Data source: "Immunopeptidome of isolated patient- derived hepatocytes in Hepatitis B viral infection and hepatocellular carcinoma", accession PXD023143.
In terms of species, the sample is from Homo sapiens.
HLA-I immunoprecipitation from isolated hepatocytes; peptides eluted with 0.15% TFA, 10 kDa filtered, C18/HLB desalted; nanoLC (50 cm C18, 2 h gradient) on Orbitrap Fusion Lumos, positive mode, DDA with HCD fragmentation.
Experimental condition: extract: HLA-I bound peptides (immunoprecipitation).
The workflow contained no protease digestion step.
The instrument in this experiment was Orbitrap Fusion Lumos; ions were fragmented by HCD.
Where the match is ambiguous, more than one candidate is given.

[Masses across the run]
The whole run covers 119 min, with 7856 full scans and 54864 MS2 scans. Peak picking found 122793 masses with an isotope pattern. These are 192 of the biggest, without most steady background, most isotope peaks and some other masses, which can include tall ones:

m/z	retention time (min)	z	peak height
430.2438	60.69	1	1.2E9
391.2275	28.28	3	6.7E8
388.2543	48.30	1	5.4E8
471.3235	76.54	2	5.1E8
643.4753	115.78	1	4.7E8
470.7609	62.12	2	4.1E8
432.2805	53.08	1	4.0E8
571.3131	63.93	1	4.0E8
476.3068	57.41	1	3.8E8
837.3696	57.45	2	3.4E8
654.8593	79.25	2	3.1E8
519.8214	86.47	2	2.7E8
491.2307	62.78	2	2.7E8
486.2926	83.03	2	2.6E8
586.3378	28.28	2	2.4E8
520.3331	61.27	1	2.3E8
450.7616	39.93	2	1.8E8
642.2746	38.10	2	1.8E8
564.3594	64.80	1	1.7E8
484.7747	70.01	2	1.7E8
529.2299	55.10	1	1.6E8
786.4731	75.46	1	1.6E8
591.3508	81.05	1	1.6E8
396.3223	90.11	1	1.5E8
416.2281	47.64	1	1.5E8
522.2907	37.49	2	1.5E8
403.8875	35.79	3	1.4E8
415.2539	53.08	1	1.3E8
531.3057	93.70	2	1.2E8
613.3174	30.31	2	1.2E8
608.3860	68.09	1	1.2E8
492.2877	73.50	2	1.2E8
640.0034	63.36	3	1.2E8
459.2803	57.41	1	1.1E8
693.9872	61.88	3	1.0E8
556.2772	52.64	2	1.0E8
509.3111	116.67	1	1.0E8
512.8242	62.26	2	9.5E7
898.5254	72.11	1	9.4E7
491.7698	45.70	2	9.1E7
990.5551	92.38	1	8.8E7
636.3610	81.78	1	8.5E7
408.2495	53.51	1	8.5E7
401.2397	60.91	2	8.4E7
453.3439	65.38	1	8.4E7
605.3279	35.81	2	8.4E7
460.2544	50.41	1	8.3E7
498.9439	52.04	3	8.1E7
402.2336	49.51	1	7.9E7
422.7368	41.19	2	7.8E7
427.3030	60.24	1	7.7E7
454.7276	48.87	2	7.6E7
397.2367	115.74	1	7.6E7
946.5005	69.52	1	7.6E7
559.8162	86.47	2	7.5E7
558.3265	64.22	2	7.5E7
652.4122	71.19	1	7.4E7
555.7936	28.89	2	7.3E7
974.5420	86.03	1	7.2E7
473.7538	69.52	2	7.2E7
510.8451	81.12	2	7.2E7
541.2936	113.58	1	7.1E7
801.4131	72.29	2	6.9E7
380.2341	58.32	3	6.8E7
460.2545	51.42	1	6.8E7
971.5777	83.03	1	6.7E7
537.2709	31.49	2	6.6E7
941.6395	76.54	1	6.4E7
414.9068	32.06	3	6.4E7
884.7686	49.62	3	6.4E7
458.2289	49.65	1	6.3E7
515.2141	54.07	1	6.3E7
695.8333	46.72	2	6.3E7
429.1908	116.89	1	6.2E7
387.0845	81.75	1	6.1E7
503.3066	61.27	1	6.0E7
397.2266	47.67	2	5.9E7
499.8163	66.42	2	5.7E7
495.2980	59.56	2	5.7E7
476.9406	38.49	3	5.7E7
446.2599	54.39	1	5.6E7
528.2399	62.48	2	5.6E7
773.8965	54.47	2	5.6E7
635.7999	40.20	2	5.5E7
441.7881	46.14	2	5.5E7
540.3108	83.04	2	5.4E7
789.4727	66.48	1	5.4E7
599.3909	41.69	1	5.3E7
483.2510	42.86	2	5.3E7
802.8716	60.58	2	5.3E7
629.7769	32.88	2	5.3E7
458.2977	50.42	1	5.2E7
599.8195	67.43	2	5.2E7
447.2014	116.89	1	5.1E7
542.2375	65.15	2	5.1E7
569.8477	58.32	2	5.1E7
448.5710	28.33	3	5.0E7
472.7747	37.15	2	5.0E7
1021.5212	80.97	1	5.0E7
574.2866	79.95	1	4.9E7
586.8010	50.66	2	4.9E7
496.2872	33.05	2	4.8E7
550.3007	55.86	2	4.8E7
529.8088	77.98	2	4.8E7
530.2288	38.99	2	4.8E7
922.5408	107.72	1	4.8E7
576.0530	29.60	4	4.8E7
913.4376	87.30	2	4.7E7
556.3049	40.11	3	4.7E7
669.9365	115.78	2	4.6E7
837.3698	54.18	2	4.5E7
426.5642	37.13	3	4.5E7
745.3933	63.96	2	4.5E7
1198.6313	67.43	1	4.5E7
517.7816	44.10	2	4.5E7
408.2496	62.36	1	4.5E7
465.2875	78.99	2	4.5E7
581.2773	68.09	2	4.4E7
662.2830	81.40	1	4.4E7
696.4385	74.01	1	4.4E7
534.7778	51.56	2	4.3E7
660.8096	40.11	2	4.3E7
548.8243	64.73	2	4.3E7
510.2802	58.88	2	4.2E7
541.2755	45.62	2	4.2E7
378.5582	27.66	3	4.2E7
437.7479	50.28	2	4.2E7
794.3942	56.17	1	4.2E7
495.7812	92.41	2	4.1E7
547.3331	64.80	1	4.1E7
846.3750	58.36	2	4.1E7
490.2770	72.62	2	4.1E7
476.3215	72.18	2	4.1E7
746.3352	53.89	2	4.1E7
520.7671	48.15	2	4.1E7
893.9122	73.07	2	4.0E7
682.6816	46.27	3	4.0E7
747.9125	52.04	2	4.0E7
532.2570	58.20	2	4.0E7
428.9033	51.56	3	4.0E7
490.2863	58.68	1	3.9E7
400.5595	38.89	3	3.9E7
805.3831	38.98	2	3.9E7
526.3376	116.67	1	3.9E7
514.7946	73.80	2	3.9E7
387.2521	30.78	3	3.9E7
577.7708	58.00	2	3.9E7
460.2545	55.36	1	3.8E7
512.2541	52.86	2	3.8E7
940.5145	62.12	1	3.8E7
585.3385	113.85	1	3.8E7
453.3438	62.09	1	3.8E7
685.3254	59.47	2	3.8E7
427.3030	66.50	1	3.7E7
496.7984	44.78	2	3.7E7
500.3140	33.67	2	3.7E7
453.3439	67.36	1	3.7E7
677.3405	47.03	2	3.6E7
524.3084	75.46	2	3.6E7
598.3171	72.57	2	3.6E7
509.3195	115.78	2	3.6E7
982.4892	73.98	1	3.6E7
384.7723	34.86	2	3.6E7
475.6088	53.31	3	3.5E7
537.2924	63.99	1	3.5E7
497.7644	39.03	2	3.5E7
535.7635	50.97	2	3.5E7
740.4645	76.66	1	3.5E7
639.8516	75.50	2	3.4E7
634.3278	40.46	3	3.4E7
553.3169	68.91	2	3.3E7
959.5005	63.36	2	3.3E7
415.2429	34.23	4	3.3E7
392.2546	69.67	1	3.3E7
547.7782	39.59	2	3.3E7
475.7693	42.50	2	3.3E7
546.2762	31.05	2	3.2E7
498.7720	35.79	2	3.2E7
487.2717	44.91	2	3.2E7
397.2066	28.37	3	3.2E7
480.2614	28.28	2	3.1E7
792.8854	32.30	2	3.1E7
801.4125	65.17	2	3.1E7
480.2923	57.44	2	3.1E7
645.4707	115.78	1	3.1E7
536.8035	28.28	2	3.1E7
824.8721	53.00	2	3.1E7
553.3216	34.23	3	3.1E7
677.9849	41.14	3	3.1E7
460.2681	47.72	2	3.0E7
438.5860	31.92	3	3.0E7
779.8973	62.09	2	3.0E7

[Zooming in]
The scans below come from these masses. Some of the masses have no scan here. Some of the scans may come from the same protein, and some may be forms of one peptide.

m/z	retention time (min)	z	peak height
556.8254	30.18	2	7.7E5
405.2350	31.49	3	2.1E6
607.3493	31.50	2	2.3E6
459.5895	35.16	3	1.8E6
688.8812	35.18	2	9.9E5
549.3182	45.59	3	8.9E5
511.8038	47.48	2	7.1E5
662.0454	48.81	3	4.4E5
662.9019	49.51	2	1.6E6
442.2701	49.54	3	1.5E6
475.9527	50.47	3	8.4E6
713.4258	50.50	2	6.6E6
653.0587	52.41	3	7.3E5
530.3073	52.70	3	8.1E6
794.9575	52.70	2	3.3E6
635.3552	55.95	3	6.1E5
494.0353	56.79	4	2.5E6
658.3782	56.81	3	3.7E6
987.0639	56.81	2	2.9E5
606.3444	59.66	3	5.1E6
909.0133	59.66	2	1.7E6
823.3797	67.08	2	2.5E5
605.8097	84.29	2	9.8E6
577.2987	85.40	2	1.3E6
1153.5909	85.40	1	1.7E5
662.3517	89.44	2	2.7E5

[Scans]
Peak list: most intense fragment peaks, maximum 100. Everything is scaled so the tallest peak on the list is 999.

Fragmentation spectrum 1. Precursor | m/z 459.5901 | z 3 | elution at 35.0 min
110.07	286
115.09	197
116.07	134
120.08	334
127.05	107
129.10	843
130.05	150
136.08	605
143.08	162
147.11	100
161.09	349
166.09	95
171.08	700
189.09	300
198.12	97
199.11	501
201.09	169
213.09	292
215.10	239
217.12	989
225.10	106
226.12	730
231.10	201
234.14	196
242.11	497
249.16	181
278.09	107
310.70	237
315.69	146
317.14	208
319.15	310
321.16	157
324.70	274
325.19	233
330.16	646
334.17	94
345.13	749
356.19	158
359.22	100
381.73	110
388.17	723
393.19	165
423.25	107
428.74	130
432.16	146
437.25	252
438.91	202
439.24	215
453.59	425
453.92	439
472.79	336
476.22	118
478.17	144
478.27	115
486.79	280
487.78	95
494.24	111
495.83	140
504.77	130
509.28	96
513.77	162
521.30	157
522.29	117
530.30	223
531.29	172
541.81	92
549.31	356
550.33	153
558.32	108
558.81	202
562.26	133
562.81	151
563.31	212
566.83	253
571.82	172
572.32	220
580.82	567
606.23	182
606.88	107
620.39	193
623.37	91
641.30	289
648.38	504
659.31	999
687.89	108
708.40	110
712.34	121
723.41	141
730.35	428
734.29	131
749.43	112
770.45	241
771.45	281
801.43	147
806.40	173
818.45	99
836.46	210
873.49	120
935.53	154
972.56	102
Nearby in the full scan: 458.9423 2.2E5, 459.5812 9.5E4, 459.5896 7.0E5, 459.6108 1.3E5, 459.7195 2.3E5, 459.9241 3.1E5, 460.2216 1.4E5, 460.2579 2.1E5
Fragment assignments: [(217.12, "y2"), (549.31, "b4"), (648.38, "b5"), (324.70, "b5^2"), (873.49, "b7"), (437.25, "b7^2"), (972.56, "b8"), (486.79, "b8^2"), (530.30, "b9^2"), (580.82, "b10^2"), (199.11, "y2-H2O"), (315.69, "b5-H2O^2"), (428.74, "b7-NH3^2"), (478.27, "b8-NH3^2"), (521.30, "b9-H2O^2"), (571.82, "b10-H2O^2"), (620.39, "a5"), (453.59, "parent-H2O^3"), (325.19, "int VPQ"), (136.08, "imm. Y"), (453.92, "parent-H2O^3+i"), (572.32, "b10-H2O^2+i")]
Candidate peptides: {"YTRKVPQVSTPT": "very strong"}

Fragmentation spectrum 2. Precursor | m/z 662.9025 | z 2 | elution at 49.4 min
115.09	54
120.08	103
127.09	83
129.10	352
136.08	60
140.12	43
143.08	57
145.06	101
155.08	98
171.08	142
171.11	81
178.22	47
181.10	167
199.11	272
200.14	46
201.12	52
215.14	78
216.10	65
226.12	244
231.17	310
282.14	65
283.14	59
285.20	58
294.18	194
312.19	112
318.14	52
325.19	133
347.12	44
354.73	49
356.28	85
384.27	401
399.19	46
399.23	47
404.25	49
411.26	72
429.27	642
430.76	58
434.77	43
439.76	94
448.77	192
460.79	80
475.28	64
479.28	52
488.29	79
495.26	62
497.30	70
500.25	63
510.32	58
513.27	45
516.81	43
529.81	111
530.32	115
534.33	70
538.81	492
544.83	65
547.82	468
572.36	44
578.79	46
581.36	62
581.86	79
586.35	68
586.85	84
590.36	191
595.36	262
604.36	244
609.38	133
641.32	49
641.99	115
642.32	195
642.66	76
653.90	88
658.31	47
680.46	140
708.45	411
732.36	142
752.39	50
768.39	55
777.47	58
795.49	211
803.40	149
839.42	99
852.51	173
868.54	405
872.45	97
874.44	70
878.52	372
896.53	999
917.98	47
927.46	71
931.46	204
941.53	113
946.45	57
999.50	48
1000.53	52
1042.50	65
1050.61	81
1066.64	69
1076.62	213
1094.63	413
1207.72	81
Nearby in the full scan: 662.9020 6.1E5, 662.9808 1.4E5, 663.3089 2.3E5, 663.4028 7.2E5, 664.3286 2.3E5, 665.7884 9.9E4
Fragment assignments: [(231.17, "y2"), (429.27, "y4"), (530.32, "y5"), (941.53, "y9"), (285.20, "b2"), (384.27, "b3"), (609.38, "b5"), (708.45, "b6"), (354.73, "b6^2"), (795.49, "b7"), (896.53, "b8"), (448.77, "b8^2"), (497.30, "b9^2"), (1094.63, "b10"), (547.82, "b10^2"), (1207.72, "b11"), (604.36, "b11^2"), (411.26, "y4-H2O"), (777.47, "b7-H2O"), (878.52, "b8-H2O"), (439.76, "b8-H2O^2"), (488.29, "b9-H2O^2"), (1076.62, "b10-H2O"), (538.81, "b10-H2O^2"), (595.36, "b11-H2O^2"), (356.28, "a3"), (680.46, "a6"), (868.54, "a8"), (1066.64, "a10"), (653.90, "parent-H2O^2"), (171.11, "int TP-CO"), (181.10, "int TP-H2O"), (199.11, "int TP"), (215.14, "int TL"), (226.12, "int PQ"), (294.18, "int PTL-H2O"), (312.19, "int PTL"), (325.19, "int VPQ"), (513.27, "int PQVST")]
Candidate peptides: {"RKVPQVSTPTLV": "very strong"}

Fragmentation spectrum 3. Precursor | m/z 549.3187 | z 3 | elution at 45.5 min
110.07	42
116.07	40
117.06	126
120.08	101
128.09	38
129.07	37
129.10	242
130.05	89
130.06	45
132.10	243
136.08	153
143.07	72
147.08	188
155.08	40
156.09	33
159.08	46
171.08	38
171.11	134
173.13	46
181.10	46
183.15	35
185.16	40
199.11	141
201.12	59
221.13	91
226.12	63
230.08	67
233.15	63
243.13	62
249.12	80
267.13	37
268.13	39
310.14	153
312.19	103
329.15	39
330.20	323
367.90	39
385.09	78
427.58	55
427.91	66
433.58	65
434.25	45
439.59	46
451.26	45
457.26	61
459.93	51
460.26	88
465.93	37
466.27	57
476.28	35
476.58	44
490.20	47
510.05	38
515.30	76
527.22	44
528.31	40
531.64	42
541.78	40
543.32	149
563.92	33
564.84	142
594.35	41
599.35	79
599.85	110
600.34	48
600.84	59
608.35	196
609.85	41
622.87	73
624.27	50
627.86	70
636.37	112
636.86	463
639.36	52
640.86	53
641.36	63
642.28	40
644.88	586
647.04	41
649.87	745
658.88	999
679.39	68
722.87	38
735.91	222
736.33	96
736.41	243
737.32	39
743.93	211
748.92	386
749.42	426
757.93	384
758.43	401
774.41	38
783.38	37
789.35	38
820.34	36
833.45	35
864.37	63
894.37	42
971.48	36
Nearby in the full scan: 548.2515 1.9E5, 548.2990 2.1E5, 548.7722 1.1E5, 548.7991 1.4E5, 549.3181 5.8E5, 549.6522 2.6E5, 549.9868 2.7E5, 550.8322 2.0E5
Fragment assignments: [(132.10, "y1"), (233.15, "y2"), (330.20, "y3"), (515.30, "b8^2"), (564.84, "b9^2"), (608.35, "b10^2"), (658.88, "b11^2"), (757.93, "b13^2"), (312.19, "y3-H2O"), (736.41, "y13-H2O^2"), (649.87, "b11-H2O^2"), (748.92, "b13-H2O^2"), (543.32, "parent-H2O^3"), (171.11, "int TP-CO"), (181.10, "int TP-H2O"), (199.11, "int TP"), (226.12, "int PQ"), (136.08, "imm. Y"), (749.42, "b13-H2O^2+i"), (758.43, "b13^2+i")]
Candidate peptides: {"RYTRKVPQVSTPTL": "very strong"}

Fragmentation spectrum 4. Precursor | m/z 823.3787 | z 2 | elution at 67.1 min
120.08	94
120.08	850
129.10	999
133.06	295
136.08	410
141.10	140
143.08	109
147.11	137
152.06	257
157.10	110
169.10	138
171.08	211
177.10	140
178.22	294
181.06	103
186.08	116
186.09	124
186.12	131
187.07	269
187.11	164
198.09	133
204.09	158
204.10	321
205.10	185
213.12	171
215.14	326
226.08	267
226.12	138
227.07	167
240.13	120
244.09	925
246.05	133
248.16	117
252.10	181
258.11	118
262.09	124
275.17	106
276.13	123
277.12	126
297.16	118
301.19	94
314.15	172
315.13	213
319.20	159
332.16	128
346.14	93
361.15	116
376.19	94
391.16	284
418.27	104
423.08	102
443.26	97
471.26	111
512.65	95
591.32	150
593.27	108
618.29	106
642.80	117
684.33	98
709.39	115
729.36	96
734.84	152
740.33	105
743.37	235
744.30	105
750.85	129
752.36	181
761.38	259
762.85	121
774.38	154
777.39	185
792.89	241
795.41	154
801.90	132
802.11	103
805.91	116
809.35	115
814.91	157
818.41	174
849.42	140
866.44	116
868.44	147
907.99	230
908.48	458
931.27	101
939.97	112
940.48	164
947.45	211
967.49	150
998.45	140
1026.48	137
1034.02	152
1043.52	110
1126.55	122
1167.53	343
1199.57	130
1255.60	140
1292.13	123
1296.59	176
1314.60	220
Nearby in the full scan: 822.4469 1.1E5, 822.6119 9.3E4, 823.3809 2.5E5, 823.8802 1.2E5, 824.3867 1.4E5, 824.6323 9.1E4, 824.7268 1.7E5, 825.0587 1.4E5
Fragment assignments: [(204.10, "y2"), (332.16, "y3"), (998.45, "y9"), (1126.55, "y10"), (1255.60, "y11"), (244.09, "b2"), (391.16, "b3"), (761.38, "b6"), (818.41, "b7"), (947.45, "b8"), (1167.53, "b10"), (1314.60, "b11"), (186.09, "y2-H2O"), (187.07, "y2-NH3"), (314.15, "y3-H2O"), (315.13, "y3-NH3"), (226.08, "b2-H2O"), (227.07, "b2-NH3"), (743.37, "b6-H2O"), (1296.59, "b11-H2O"), (120.08, "imm. F"), (136.08, "imm. Y")]
Candidate peptides: {"DQFEKLGEYGFQNA": "very strong"}

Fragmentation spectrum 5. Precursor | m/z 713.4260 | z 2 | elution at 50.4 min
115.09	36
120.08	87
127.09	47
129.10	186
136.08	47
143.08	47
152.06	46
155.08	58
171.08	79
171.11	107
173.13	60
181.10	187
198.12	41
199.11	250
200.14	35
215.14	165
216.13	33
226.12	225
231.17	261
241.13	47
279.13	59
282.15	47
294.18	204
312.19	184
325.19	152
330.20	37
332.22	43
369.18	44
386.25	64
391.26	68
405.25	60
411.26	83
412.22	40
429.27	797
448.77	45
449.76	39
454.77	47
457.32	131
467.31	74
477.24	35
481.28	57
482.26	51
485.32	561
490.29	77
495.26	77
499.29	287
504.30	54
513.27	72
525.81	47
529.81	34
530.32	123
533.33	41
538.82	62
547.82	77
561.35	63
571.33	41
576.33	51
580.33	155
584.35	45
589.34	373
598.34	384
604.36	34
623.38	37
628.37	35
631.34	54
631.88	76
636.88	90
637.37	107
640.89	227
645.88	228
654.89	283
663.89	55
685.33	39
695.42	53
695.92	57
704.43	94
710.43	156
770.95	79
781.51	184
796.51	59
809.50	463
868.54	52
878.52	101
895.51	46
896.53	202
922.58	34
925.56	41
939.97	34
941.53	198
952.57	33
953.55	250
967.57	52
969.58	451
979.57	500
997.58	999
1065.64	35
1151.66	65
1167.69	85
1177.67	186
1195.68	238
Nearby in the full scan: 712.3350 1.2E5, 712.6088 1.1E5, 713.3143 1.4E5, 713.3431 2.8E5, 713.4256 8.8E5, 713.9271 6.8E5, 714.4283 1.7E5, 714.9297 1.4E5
Compared with scan 2, the neutral mass is about 101.05 Da heavier. The peaks in common include scan 2's y2, y4, y5 and y9. Moved by the same mass, divided by the ion's charge: scan 2's b2 to 386.25 (b3 here), b3 to 485.32 (b4 here), b5 to 710.43 (b6 here), b6 to 809.50 (b7 here), b6^2 to 405.25 (b7^2 here).
Fragment assignments: [(231.17, "y2"), (332.22, "y3"), (429.27, "y4"), (530.32, "y5"), (941.53, "y9"), (386.25, "b3"), (485.32, "b4"), (710.43, "b6"), (809.50, "b7"), (405.25, "b7^2"), (896.53, "b8"), (448.77, "b8^2"), (997.58, "b9"), (499.29, "b9^2"), (547.82, "b10^2"), (1195.68, "b11"), (598.34, "b11^2"), (654.89, "b12^2"), (411.26, "y4-H2O"), (1151.66, "y11-NH3"), (576.33, "y11-NH3^2"), (241.13, "b2-NH3"), (467.31, "b4-H2O"), (878.52, "b8-H2O"), (979.57, "b9-H2O"), (490.29, "b9-H2O^2"), (538.82, "b10-H2O^2"), (1177.67, "b11-H2O"), (589.34, "b11-H2O^2"), (645.88, "b12-H2O^2"), (457.32, "a4"), (781.51, "a7"), (868.54, "a8"), (969.58, "a9"), (1167.69, "a11"), (704.43, "parent-H2O^2"), (171.11, "int TP-CO"), (181.10, "int TP-H2O"), (198.12, "int PQ-CO"), (199.11, "int TP"), (215.14, "int TL"), (226.12, "int PQ"), (294.18, "int PTL-H2O"), (312.19, "int PTL"), (325.19, "int VPQ"), (412.22, "int PQVS"), (513.27, "int PQVST")]
Candidate peptides: {"TRKVPQVSTPTLV": "very strong"}

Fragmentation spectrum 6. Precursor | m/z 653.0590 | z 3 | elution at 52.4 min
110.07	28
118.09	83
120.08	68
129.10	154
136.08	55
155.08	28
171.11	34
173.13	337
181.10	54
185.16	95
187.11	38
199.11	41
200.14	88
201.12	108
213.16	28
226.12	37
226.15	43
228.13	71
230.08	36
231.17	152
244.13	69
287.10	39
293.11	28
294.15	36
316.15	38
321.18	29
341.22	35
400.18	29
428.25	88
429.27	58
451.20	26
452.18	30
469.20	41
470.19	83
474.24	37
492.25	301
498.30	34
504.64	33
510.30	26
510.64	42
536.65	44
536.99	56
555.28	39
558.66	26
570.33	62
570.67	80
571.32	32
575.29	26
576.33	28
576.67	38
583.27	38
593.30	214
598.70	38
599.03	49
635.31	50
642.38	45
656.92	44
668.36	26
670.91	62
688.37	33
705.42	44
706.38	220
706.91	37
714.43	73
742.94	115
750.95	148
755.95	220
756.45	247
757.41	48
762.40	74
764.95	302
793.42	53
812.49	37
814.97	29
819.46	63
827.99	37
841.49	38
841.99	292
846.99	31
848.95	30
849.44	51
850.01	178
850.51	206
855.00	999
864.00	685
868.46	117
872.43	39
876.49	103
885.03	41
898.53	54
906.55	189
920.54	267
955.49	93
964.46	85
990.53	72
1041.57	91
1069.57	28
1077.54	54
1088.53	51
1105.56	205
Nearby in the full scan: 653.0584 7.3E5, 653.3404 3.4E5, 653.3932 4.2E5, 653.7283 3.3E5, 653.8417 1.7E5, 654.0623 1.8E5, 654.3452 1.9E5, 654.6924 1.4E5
Against scan 5, this peptide measures about 531.32 Da heavier. The peaks in common include scan 5's y2 and y4. Moved by the same mass, divided by the ion's charge: scan 5's b7^2 to 670.91 (b11^2 here), b8^2 to 714.43 (b12^2 here), b9^2 to 764.95 (b13^2 here), b11^2 to 864.00 (b15^2 here), b12^2 to 920.54 (b16^2 here).
Fragment assignments: [(118.09, "y1"), (231.17, "y2"), (429.27, "y4"), (213.16, "b2"), (670.91, "b11^2"), (714.43, "b12^2"), (764.95, "b13^2"), (864.00, "b15^2"), (920.54, "b16^2"), (576.33, "y11-NH3^2"), (705.42, "b12-H2O^2"), (755.95, "b13-H2O^2"), (855.00, "b15-H2O^2"), (185.16, "a2"), (136.08, "imm. Y"), (756.45, "b13-H2O^2+i")]
Candidate peptides: {"IVRYTRKVPQVSTPTLV": "strong"}
Further peaks fit a co-eluting peptide: SIDNGLLTPTM(ox)K/2 at m/z 653.34, with b2 201.12, y2 294.15, b3 316.15, y4 492.25, y5 593.30, y6 706.38, y7 819.46, y8 876.49, y9 990.53, y10 1105.56

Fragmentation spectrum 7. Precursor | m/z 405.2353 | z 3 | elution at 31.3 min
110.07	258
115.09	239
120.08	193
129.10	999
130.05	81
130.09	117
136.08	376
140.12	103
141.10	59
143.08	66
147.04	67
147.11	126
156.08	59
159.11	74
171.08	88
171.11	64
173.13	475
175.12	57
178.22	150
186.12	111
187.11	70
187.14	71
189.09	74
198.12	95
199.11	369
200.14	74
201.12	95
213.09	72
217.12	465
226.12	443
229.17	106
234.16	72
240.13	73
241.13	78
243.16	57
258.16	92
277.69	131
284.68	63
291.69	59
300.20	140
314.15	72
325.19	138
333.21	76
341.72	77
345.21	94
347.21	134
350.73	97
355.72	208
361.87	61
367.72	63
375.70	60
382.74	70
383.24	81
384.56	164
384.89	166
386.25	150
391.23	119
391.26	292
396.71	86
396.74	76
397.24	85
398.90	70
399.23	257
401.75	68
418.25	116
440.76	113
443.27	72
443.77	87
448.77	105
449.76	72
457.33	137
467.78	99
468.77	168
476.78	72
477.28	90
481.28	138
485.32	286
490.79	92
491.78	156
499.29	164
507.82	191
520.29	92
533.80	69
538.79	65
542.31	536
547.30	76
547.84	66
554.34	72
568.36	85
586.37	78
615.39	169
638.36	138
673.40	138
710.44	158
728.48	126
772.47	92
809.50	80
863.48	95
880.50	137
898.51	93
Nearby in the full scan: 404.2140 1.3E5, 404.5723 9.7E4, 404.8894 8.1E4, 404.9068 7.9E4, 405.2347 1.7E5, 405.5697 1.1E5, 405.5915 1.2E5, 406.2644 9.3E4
Against scan 1, the neutral mass is about 163.06 Da lighter. Recurring here: scan 1's y2. Shifted by that mass, divided by the ion's charge: that scan's b4 to 386.25 (b3 here), b5 to 485.32 (b4 here), b5^2 to 243.16 (b4^2 here), b7 to 710.44 (b6 here), b7^2 to 355.72 (b6^2 here).
Fragment assignments: [(217.12, "y2"), (258.16, "b2"), (386.25, "b3"), (485.32, "b4"), (243.16, "b4^2"), (291.69, "b5^2"), (710.44, "b6"), (355.72, "b6^2"), (809.50, "b7"), (448.77, "b8^2"), (499.29, "b9^2"), (199.11, "y2-H2O"), (241.13, "b2-NH3"), (234.16, "b4-H2O^2"), (347.21, "b6-NH3^2"), (396.74, "b7-NH3^2"), (457.33, "a4"), (399.23, "parent-H2O^3"), (325.19, "int VPQ")]
Candidate peptides: {"TRKVPQVSTPT": "very strong"}

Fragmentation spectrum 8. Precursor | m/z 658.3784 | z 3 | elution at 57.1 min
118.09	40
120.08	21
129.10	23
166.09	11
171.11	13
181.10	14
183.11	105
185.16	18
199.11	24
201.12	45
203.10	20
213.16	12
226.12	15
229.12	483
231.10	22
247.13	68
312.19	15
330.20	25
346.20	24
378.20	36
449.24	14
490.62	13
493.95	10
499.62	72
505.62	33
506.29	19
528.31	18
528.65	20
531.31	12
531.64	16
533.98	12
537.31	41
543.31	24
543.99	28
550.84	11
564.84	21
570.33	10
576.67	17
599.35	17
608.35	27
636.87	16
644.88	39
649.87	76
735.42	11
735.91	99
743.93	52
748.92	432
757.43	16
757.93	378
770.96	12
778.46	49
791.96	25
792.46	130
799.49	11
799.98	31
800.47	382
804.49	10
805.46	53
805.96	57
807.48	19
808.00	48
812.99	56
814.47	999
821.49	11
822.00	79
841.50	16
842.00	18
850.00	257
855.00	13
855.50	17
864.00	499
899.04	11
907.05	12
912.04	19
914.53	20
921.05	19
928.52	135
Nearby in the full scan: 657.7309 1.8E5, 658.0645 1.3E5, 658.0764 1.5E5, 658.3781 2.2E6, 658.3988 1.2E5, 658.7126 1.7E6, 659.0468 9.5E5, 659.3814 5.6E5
Compared with scan 3, this peptide measures about 327.18 Da heavier. The peaks in common include that scan's b9^2, b10^2 and b13^2.
Fragment assignments: [(118.09, "y1"), (247.13, "y2"), (346.20, "y3"), (804.49, "b6"), (564.84, "b9^2"), (608.35, "b10^2"), (757.93, "b13^2"), (814.47, "b14^2"), (864.00, "b15^2"), (928.52, "b16^2"), (229.12, "y2-H2O"), (599.35, "b10-H2O^2"), (649.87, "b11-H2O^2"), (748.92, "b13-H2O^2"), (805.46, "b14-H2O^2"), (855.00, "b15-H2O^2"), (855.50, "b15-NH3^2"), (171.11, "int TP-CO"), (181.10, "int TP-H2O"), (185.16, "int LV-CO"), (199.11, "int TP"), (213.16, "int LV"), (226.12, "int PQ"), (312.19, "int PTL"), (805.96, "b14-H2O^2+i")]
Candidate peptides: {"RYTRKVPQVSTPTLVEV": "strong"}

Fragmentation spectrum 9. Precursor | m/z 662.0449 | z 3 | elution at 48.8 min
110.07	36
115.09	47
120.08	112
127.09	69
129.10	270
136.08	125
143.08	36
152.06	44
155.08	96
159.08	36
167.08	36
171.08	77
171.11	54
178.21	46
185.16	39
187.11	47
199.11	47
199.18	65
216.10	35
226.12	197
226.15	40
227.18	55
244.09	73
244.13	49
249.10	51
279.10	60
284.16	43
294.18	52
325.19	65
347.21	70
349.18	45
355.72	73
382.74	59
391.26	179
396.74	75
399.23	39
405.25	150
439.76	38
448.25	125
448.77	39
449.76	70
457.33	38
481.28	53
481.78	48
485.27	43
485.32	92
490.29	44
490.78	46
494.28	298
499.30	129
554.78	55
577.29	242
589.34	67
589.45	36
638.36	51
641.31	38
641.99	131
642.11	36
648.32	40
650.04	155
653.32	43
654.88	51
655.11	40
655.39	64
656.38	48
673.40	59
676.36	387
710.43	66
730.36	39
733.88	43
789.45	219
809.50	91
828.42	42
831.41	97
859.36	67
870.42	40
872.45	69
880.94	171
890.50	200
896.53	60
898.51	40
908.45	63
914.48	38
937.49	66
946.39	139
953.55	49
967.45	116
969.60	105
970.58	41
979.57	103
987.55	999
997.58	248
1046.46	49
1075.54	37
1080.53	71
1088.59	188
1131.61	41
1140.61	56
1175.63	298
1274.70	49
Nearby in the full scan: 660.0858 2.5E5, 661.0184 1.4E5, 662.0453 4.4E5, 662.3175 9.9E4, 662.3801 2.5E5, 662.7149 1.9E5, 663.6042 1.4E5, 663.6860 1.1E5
Compared with scan 5, this peptide measures about 558.28 Da heavier. Shared peaks include scan 5's b6, b7, b7^2, b8, b8^2, b9, b9^2 and b12^2. Shifted by that mass: scan 5's y2 to 789.45 (y7 here), y3 to 890.50 (y8 here), y4 to 987.55 (y9 here), y5 to 1088.59 (y10 here).
Fragment assignments: [(349.18, "y3"), (448.25, "y4"), (577.29, "y5"), (676.36, "y6"), (789.45, "y7"), (890.50, "y8"), (987.55, "y9"), (494.28, "y9^2"), (1088.59, "y10"), (1175.63, "y11"), (1274.70, "y12"), (485.32, "b4"), (710.43, "b6"), (355.72, "b6^2"), (809.50, "b7"), (405.25, "b7^2"), (896.53, "b8"), (448.77, "b8^2"), (997.58, "b9"), (499.30, "b9^2"), (654.88, "b12^2"), (485.27, "y9-H2O^2"), (347.21, "b6-NH3^2"), (396.74, "b7-NH3^2"), (439.76, "b8-H2O^2"), (979.57, "b9-H2O"), (490.29, "b9-H2O^2"), (490.78, "b9-NH3^2"), (589.34, "b11-H2O^2"), (457.33, "a4"), (171.11, "int TP-CO"), (187.11, "int VS"), (199.11, "int TP"), (226.12, "int PQ"), (325.19, "int VPQ"), (655.39, "b12^2+i")]
Candidate peptides: {"TRKVPQVSTPTLVEVSRS": "very strong"}

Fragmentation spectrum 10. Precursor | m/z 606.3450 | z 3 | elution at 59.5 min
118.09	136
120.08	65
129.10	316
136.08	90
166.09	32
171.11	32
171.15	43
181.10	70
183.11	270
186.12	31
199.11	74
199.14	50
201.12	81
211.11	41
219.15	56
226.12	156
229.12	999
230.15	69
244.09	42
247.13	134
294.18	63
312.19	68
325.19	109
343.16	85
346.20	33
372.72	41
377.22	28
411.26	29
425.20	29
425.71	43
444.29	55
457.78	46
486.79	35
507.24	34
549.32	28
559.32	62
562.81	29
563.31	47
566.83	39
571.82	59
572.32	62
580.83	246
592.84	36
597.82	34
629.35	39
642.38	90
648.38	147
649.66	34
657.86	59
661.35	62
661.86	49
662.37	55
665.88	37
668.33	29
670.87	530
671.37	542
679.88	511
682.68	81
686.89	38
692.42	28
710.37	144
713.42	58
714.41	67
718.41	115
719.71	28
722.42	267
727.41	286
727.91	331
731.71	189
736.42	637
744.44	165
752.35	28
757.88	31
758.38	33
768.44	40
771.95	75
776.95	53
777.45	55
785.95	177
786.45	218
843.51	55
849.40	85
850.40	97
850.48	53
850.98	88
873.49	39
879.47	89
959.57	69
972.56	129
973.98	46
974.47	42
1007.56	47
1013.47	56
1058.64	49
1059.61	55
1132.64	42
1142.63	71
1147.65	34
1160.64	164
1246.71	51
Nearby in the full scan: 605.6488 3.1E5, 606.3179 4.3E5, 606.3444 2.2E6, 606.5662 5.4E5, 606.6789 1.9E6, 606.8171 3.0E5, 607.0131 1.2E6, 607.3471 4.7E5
Compared with scan 8, the neutral mass is about 156.10 Da lighter. The peaks in common include that scan's y1, y2 and y3. Moved by the same mass, divided by the ion's charge: scan 8's b6 to 648.38 (b5 here), b9^2 to 486.79 (b8^2 here), b13^2 to 679.88 (b12^2 here), b14^2 to 736.42 (b13^2 here), b15^2 to 785.95 (b14^2 here).
Fragment assignments: [(118.09, "y1"), (247.13, "y2"), (346.20, "y3"), (549.32, "b4"), (648.38, "b5"), (873.49, "b7"), (972.56, "b8"), (486.79, "b8^2"), (1160.64, "b10"), (580.83, "b10^2"), (629.35, "b11^2"), (679.88, "b12^2"), (736.42, "b13^2"), (785.95, "b14^2"), (229.12, "y2-H2O"), (768.44, "y14-NH3^2"), (1142.63, "b10-H2O"), (571.82, "b10-H2O^2"), (572.32, "b10-NH3^2"), (670.87, "b12-H2O^2"), (1132.64, "a10"), (171.11, "int TP-CO"), (181.10, "int TP-H2O"), (199.11, "int TP"), (226.12, "int PQ"), (294.18, "int PTL-H2O"), (312.19, "int PTL"), (325.19, "int VPQ"), (411.26, "int PTLV"), (136.08, "imm. Y"), (671.37, "b12-H2O^2+i"), (786.45, "b14^2+i")]
Candidate peptides: {"YTRKVPQVSTPTLVEV": "very strong"}

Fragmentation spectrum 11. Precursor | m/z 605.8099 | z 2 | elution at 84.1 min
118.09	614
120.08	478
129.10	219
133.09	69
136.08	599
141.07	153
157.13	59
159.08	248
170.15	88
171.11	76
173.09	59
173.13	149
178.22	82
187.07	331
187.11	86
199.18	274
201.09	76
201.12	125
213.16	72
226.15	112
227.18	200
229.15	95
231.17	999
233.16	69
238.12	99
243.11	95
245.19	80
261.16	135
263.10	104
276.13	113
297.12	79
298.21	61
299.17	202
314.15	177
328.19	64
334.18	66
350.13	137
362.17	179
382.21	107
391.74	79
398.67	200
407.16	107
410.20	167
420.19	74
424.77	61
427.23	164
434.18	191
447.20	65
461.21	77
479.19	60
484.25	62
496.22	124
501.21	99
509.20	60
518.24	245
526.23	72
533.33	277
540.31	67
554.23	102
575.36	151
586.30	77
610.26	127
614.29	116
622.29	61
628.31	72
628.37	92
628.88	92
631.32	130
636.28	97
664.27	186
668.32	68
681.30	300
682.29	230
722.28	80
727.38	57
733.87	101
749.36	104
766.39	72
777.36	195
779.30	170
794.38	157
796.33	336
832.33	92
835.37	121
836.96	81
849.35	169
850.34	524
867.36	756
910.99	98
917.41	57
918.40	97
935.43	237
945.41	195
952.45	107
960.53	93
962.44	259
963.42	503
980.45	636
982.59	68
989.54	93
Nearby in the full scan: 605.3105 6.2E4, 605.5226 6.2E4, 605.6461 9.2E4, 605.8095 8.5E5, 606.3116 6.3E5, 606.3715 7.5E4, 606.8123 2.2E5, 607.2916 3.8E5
Fragment assignments: [(118.09, "y1"), (231.17, "y2"), (187.07, "b2"), (350.13, "b3"), (407.16, "b4"), (554.23, "b5"), (682.29, "b6"), (796.33, "b7"), (867.36, "b8"), (980.45, "b9"), (213.16, "y2-H2O"), (664.27, "b6-H2O"), (779.30, "b7-NH3"), (849.35, "b8-H2O"), (850.34, "b8-NH3"), (962.44, "b9-H2O"), (963.42, "b9-NH3"), (159.08, "a2"), (526.23, "a5"), (952.45, "a9"), (199.18, "int LI-CO"), (227.18, "int LI"), (243.11, "int QN"), (276.13, "int FQ"), (298.21, "int ALI"), (299.17, "int NAL"), (314.15, "int QNA"), (427.23, "int QNAL"), (447.20, "int GFQN"), (461.21, "int FQNA"), (496.22, "int YGFQ"), (120.08, "imm. F"), (136.08, "imm. Y")]
Candidate peptides: {"GEYGFQNALIV": "very strong"}

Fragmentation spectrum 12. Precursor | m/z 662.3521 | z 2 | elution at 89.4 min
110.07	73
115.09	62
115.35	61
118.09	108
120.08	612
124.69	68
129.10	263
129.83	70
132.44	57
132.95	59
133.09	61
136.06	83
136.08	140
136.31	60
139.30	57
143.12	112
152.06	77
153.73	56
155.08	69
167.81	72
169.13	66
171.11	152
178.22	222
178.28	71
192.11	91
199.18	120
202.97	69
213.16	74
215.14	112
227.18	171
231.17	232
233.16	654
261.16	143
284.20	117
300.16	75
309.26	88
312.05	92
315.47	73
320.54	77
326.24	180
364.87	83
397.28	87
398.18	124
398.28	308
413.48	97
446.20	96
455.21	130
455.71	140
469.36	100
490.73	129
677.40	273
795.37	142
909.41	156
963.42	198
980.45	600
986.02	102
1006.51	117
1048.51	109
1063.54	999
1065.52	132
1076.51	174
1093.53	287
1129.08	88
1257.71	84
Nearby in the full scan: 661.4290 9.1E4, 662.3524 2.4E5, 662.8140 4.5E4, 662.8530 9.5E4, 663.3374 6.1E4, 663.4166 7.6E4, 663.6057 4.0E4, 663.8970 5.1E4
Compared with scan 11, this peptide measures about 113.08 Da heavier. Shared peaks include that scan's y1 and y2. Moved by the same mass: that scan's b2 to 300.16 (b3 here), b6 to 795.37 (b7 here), b7 to 909.41 (b8 here), b8 to 980.45 (b9 here), b9 to 1093.53 (b10 here).
Fragment assignments: [(118.09, "y1"), (231.17, "y2"), (171.11, "b2"), (300.16, "b3"), (795.37, "b7"), (909.41, "b8"), (980.45, "b9"), (1093.53, "b10"), (213.16, "y2-H2O"), (326.24, "y3-H2O"), (397.28, "y4-H2O"), (963.42, "b9-NH3"), (1076.51, "b10-NH3"), (143.12, "a2"), (120.08, "imm. F"), (136.08, "imm. Y")]
Candidate peptides: {"LGEYGFQNALIV": "very strong"}

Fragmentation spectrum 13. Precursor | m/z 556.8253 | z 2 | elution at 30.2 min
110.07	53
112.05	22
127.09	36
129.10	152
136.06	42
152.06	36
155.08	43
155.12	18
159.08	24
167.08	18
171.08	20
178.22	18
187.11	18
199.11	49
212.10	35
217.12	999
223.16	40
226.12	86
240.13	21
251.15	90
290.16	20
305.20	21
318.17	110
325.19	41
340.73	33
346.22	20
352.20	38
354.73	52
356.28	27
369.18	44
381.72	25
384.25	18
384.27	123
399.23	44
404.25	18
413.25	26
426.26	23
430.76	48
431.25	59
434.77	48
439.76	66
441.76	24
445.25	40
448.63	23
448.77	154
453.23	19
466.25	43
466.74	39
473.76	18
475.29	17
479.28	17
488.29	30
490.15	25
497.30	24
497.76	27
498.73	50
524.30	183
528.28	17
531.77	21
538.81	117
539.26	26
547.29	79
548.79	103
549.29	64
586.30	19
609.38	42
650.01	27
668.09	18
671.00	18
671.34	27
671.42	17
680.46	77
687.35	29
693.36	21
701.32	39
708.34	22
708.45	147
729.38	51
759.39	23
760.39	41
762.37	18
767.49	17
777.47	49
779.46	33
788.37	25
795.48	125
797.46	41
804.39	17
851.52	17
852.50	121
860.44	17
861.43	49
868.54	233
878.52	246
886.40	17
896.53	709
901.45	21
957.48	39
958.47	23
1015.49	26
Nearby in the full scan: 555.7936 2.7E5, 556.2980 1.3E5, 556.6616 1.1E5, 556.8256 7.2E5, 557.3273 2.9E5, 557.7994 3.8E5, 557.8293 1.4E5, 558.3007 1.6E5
Relative to scan 7, the neutral mass is about 101.05 Da lighter. The peaks in common include scan 7's y2. Shifted by that mass, divided by the ion's charge: that scan's b4 to 384.27 (b3 here), b6 to 609.38 (b5 here), b6^2 to 305.20 (b5^2 here), b7 to 708.45 (b6 here), b9^2 to 448.77 (b8^2 here).
Fragment assignments: [(217.12, "y2"), (318.17, "y3"), (729.38, "y7"), (384.27, "b3"), (609.38, "b5"), (305.20, "b5^2"), (708.45, "b6"), (354.73, "b6^2"), (795.48, "b7"), (896.53, "b8"), (448.77, "b8^2"), (497.30, "b9^2"), (199.11, "y2-H2O"), (346.22, "b6-NH3^2"), (777.47, "b7-H2O"), (878.52, "b8-H2O"), (439.76, "b8-H2O^2"), (488.29, "b9-H2O^2"), (356.28, "a3"), (680.46, "a6"), (767.49, "a7"), (868.54, "a8"), (187.11, "int VS"), (226.12, "int PQ"), (325.19, "int VPQ")]
Candidate peptides: {"RKVPQVSTPT": "very strong"}
Further peaks fit a co-eluting peptide: HLTPEEKSAV/2 at m/z 555.79, with b2 251.15, b3 352.20, y4 404.25, y7 759.39, y8 860.44

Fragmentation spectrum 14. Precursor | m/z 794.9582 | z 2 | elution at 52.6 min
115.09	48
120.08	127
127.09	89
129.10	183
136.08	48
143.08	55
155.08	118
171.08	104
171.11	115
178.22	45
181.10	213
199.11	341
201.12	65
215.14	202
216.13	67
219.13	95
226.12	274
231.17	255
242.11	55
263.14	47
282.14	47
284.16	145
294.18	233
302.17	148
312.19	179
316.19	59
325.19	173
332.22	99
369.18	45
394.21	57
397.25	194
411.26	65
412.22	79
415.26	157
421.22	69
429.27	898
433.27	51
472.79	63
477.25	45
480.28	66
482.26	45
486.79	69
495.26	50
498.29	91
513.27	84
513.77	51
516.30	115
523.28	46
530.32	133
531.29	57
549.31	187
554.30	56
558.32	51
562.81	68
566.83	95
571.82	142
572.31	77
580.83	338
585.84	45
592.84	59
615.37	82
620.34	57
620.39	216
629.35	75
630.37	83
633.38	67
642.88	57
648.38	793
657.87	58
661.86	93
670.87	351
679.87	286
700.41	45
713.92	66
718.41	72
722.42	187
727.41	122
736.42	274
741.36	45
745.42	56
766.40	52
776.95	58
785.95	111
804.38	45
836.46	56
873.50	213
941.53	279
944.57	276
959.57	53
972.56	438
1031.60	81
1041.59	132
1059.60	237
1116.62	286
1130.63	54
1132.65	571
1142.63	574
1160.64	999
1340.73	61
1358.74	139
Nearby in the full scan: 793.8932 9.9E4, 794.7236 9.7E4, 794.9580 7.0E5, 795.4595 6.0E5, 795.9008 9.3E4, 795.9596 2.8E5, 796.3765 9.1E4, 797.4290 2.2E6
Against scan 5, the neutral mass is about 163.06 Da heavier. The peaks in common include scan 5's y2, y3, y4, y5 and y9. Shifted by that mass, divided by the ion's charge: that scan's b3 to 549.31 (b4 here), b4 to 648.38 (b5 here), b6 to 873.50 (b7 here), b7 to 972.56 (b8 here), b7^2 to 486.79 (b8^2 here).
Fragment assignments: [(231.17, "y2"), (332.22, "y3"), (429.27, "y4"), (530.32, "y5"), (941.53, "y9"), (421.22, "b3"), (549.31, "b4"), (648.38, "b5"), (873.50, "b7"), (972.56, "b8"), (486.79, "b8^2"), (1059.60, "b9"), (1160.64, "b10"), (580.83, "b10^2"), (629.35, "b11^2"), (1358.74, "b12"), (679.87, "b12^2"), (736.42, "b13^2"), (411.26, "y4-H2O"), (630.37, "b5-H2O"), (1041.59, "b9-H2O"), (1142.63, "b10-H2O"), (571.82, "b10-H2O^2"), (572.31, "b10-NH3^2"), (620.34, "b11-H2O^2"), (1340.73, "b12-H2O"), (670.87, "b12-H2O^2"), (620.39, "a5"), (944.57, "a8"), (1031.60, "a9"), (1132.65, "a10"), (785.95, "parent-H2O^2"), (171.11, "int TP-CO"), (181.10, "int TP-H2O"), (199.11, "int TP"), (215.14, "int TL"), (226.12, "int PQ"), (294.18, "int PTL-H2O"), (312.19, "int PTL"), (325.19, "int VPQ"), (412.22, "int PQVS"), (513.27, "int PQVST"), (136.08, "imm. Y")]
Candidate peptides: {"YTRKVPQVSTPTLV": "very strong"}

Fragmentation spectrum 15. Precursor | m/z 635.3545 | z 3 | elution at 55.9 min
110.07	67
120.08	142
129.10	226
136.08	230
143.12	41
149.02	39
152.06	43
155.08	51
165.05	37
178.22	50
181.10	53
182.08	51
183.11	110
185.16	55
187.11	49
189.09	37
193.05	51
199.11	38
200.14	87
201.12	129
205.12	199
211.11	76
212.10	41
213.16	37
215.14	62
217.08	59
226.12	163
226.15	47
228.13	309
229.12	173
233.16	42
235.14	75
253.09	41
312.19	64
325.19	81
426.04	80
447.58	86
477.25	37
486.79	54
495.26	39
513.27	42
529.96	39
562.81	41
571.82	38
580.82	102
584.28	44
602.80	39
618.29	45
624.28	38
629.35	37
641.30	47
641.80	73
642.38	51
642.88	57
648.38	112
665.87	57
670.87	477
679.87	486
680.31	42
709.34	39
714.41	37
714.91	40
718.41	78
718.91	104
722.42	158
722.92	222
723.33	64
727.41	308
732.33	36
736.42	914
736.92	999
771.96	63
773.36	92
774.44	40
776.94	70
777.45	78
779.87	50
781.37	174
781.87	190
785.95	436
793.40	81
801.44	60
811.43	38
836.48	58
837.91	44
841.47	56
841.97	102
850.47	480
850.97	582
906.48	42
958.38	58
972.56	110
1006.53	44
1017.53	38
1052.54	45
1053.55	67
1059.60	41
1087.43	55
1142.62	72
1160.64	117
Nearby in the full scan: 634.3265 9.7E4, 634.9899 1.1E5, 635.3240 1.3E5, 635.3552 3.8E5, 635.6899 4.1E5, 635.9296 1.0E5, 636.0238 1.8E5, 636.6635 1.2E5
Relative to scan 10, this peptide measures about 87.03 Da heavier. Shared peaks include scan 10's b8, b8^2, b10, b10^2, b11^2, b12^2, b13^2 and b14^2. Moved by the same mass: that scan's y1 to 205.12 (y2 here).
Fragment assignments: [(205.12, "y2"), (648.38, "b5"), (972.56, "b8"), (486.79, "b8^2"), (1059.60, "b9"), (1160.64, "b10"), (580.82, "b10^2"), (629.35, "b11^2"), (679.87, "b12^2"), (736.42, "b13^2"), (785.95, "b14^2"), (850.47, "b15^2"), (187.11, "y2-H2O"), (1142.62, "b10-H2O"), (571.82, "b10-H2O^2"), (670.87, "b12-H2O^2"), (776.94, "b14-H2O^2"), (841.47, "b15-H2O^2"), (312.19, "int PTL"), (325.19, "int VPQ"), (513.27, "int PQVST"), (136.08, "imm. Y"), (736.92, "b13^2+i"), (777.45, "b14-H2O^2+i"), (841.97, "b15-H2O^2+i"), (850.97, "b15^2+i")]
Candidate peptides: {"YTRKVPQVSTPTLVEVS": "very strong"}

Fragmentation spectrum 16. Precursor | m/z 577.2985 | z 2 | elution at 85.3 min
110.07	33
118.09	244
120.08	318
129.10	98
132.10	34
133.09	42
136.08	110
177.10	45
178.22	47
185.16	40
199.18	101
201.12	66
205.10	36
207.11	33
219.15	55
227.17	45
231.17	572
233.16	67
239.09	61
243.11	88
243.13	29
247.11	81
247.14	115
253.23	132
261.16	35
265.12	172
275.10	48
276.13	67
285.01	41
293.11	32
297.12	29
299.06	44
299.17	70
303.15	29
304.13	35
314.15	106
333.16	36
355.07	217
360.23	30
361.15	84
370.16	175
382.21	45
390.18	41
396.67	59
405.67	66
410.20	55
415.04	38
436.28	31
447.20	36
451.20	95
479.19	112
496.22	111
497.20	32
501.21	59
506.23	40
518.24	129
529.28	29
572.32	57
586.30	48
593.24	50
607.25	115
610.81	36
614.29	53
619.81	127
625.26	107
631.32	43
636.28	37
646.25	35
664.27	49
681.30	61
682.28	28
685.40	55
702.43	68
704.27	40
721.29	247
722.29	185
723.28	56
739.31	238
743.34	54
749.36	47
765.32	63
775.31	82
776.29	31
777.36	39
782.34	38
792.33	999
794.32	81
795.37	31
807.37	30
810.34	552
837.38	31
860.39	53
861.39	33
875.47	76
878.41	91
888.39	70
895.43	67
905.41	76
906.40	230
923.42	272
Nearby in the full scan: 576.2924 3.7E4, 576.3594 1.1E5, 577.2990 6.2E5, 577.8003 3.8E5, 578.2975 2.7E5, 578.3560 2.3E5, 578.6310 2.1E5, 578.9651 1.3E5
Relative to scan 11, this peptide measures about 57.02 Da lighter. Shared peaks include scan 11's y1 and y2. Moved by the same mass: scan 11's b3 to 293.11 (b2 here), b5 to 497.20 (b4 here), b6 to 625.26 (b5 here), b7 to 739.31 (b6 here), b8 to 810.34 (b7 here).
Fragment assignments: [(118.09, "y1"), (231.17, "y2"), (293.11, "b2"), (497.20, "b4"), (625.26, "b5"), (739.31, "b6"), (810.34, "b7"), (923.42, "b8"), (275.10, "b2-H2O"), (479.19, "b4-H2O"), (607.25, "b5-H2O"), (721.29, "b6-H2O"), (792.33, "b7-H2O"), (905.41, "b8-H2O"), (906.40, "b8-NH3"), (265.12, "a2"), (782.34, "a7"), (895.43, "a8"), (177.10, "int GF-CO"), (199.18, "int LI-CO"), (205.10, "int GF"), (227.17, "int LI"), (243.11, "int QN"), (276.13, "int FQ"), (299.17, "int NAL"), (314.15, "int QNA"), (333.16, "int GFQ"), (390.18, "int FQN"), (447.20, "int GFQN"), (496.22, "int YGFQ"), (120.08, "imm. F"), (136.08, "imm. Y")]
Candidate peptides: {"EYGFQNALIV": "very strong"}

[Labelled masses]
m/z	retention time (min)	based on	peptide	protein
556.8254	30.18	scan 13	RKVPQVSTPT	ALB of Bos taurus, a contaminant
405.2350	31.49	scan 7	TRKVPQVSTPT	ALB of Bos taurus, a contaminant
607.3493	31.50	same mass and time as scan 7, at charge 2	TRKVPQVSTPT	ALB of Bos taurus, a contaminant
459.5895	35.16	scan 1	YTRKVPQVSTPT	ALB of Bos taurus, a contaminant
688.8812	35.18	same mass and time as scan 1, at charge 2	YTRKVPQVSTPT	ALB of Bos taurus, a contaminant
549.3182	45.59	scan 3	RYTRKVPQVSTPTL	ALB of Bos taurus, a contaminant
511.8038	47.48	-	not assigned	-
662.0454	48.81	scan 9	TRKVPQVSTPTLVEVSRS	ALB of Bos taurus, a contaminant
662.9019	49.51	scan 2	RKVPQVSTPTLV	ALB of Bos taurus, a contaminant
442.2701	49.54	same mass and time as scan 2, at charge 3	RKVPQVSTPTLV	ALB of Bos taurus, a contaminant
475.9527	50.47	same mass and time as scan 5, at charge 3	TRKVPQVSTPTLV	ALB of Bos taurus, a contaminant
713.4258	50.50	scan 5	TRKVPQVSTPTLV	ALB of Bos taurus, a contaminant
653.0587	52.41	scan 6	IVRYTRKVPQVSTPTLV	ALB of Bos taurus, a contaminant
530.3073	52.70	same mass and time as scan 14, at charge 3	YTRKVPQVSTPTLV	ALB of Bos taurus, a contaminant
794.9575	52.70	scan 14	YTRKVPQVSTPTLV	ALB of Bos taurus, a contaminant
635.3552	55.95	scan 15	YTRKVPQVSTPTLVEVS	ALB of Bos taurus, a contaminant
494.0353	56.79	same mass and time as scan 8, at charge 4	RYTRKVPQVSTPTLVEV	ALB of Bos taurus, a contaminant
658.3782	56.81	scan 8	RYTRKVPQVSTPTLVEV	ALB of Bos taurus, a contaminant
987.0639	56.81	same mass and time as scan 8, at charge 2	RYTRKVPQVSTPTLVEV	ALB of Bos taurus, a contaminant
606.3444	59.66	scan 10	YTRKVPQVSTPTLVEV	ALB of Bos taurus, a contaminant
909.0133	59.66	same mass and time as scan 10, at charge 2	YTRKVPQVSTPTLVEV	ALB of Bos taurus, a contaminant
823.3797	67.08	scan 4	DQFEKLGEYGFQNA	ALB of Bos taurus, a contaminant
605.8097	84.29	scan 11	GEYGFQNALIV	ALB of Bos taurus, a contaminant
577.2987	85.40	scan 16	EYGFQNALIV	ALB of Bos taurus, a contaminant
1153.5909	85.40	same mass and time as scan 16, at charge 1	EYGFQNALIV	ALB of Bos taurus, a contaminant
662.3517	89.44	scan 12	LGEYGFQNALIV	ALB of Bos taurus, a contaminant

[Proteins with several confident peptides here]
- Scans 1, 2, 3, 4, 5, 6, 7, 8, 9, 10, 11, 12, 13, 14, 15 and 16: 16 peptides of Albumin (ALB, P02769, Bos taurus), a common contaminant. These scans cover residues 416-452 of its 607 residues.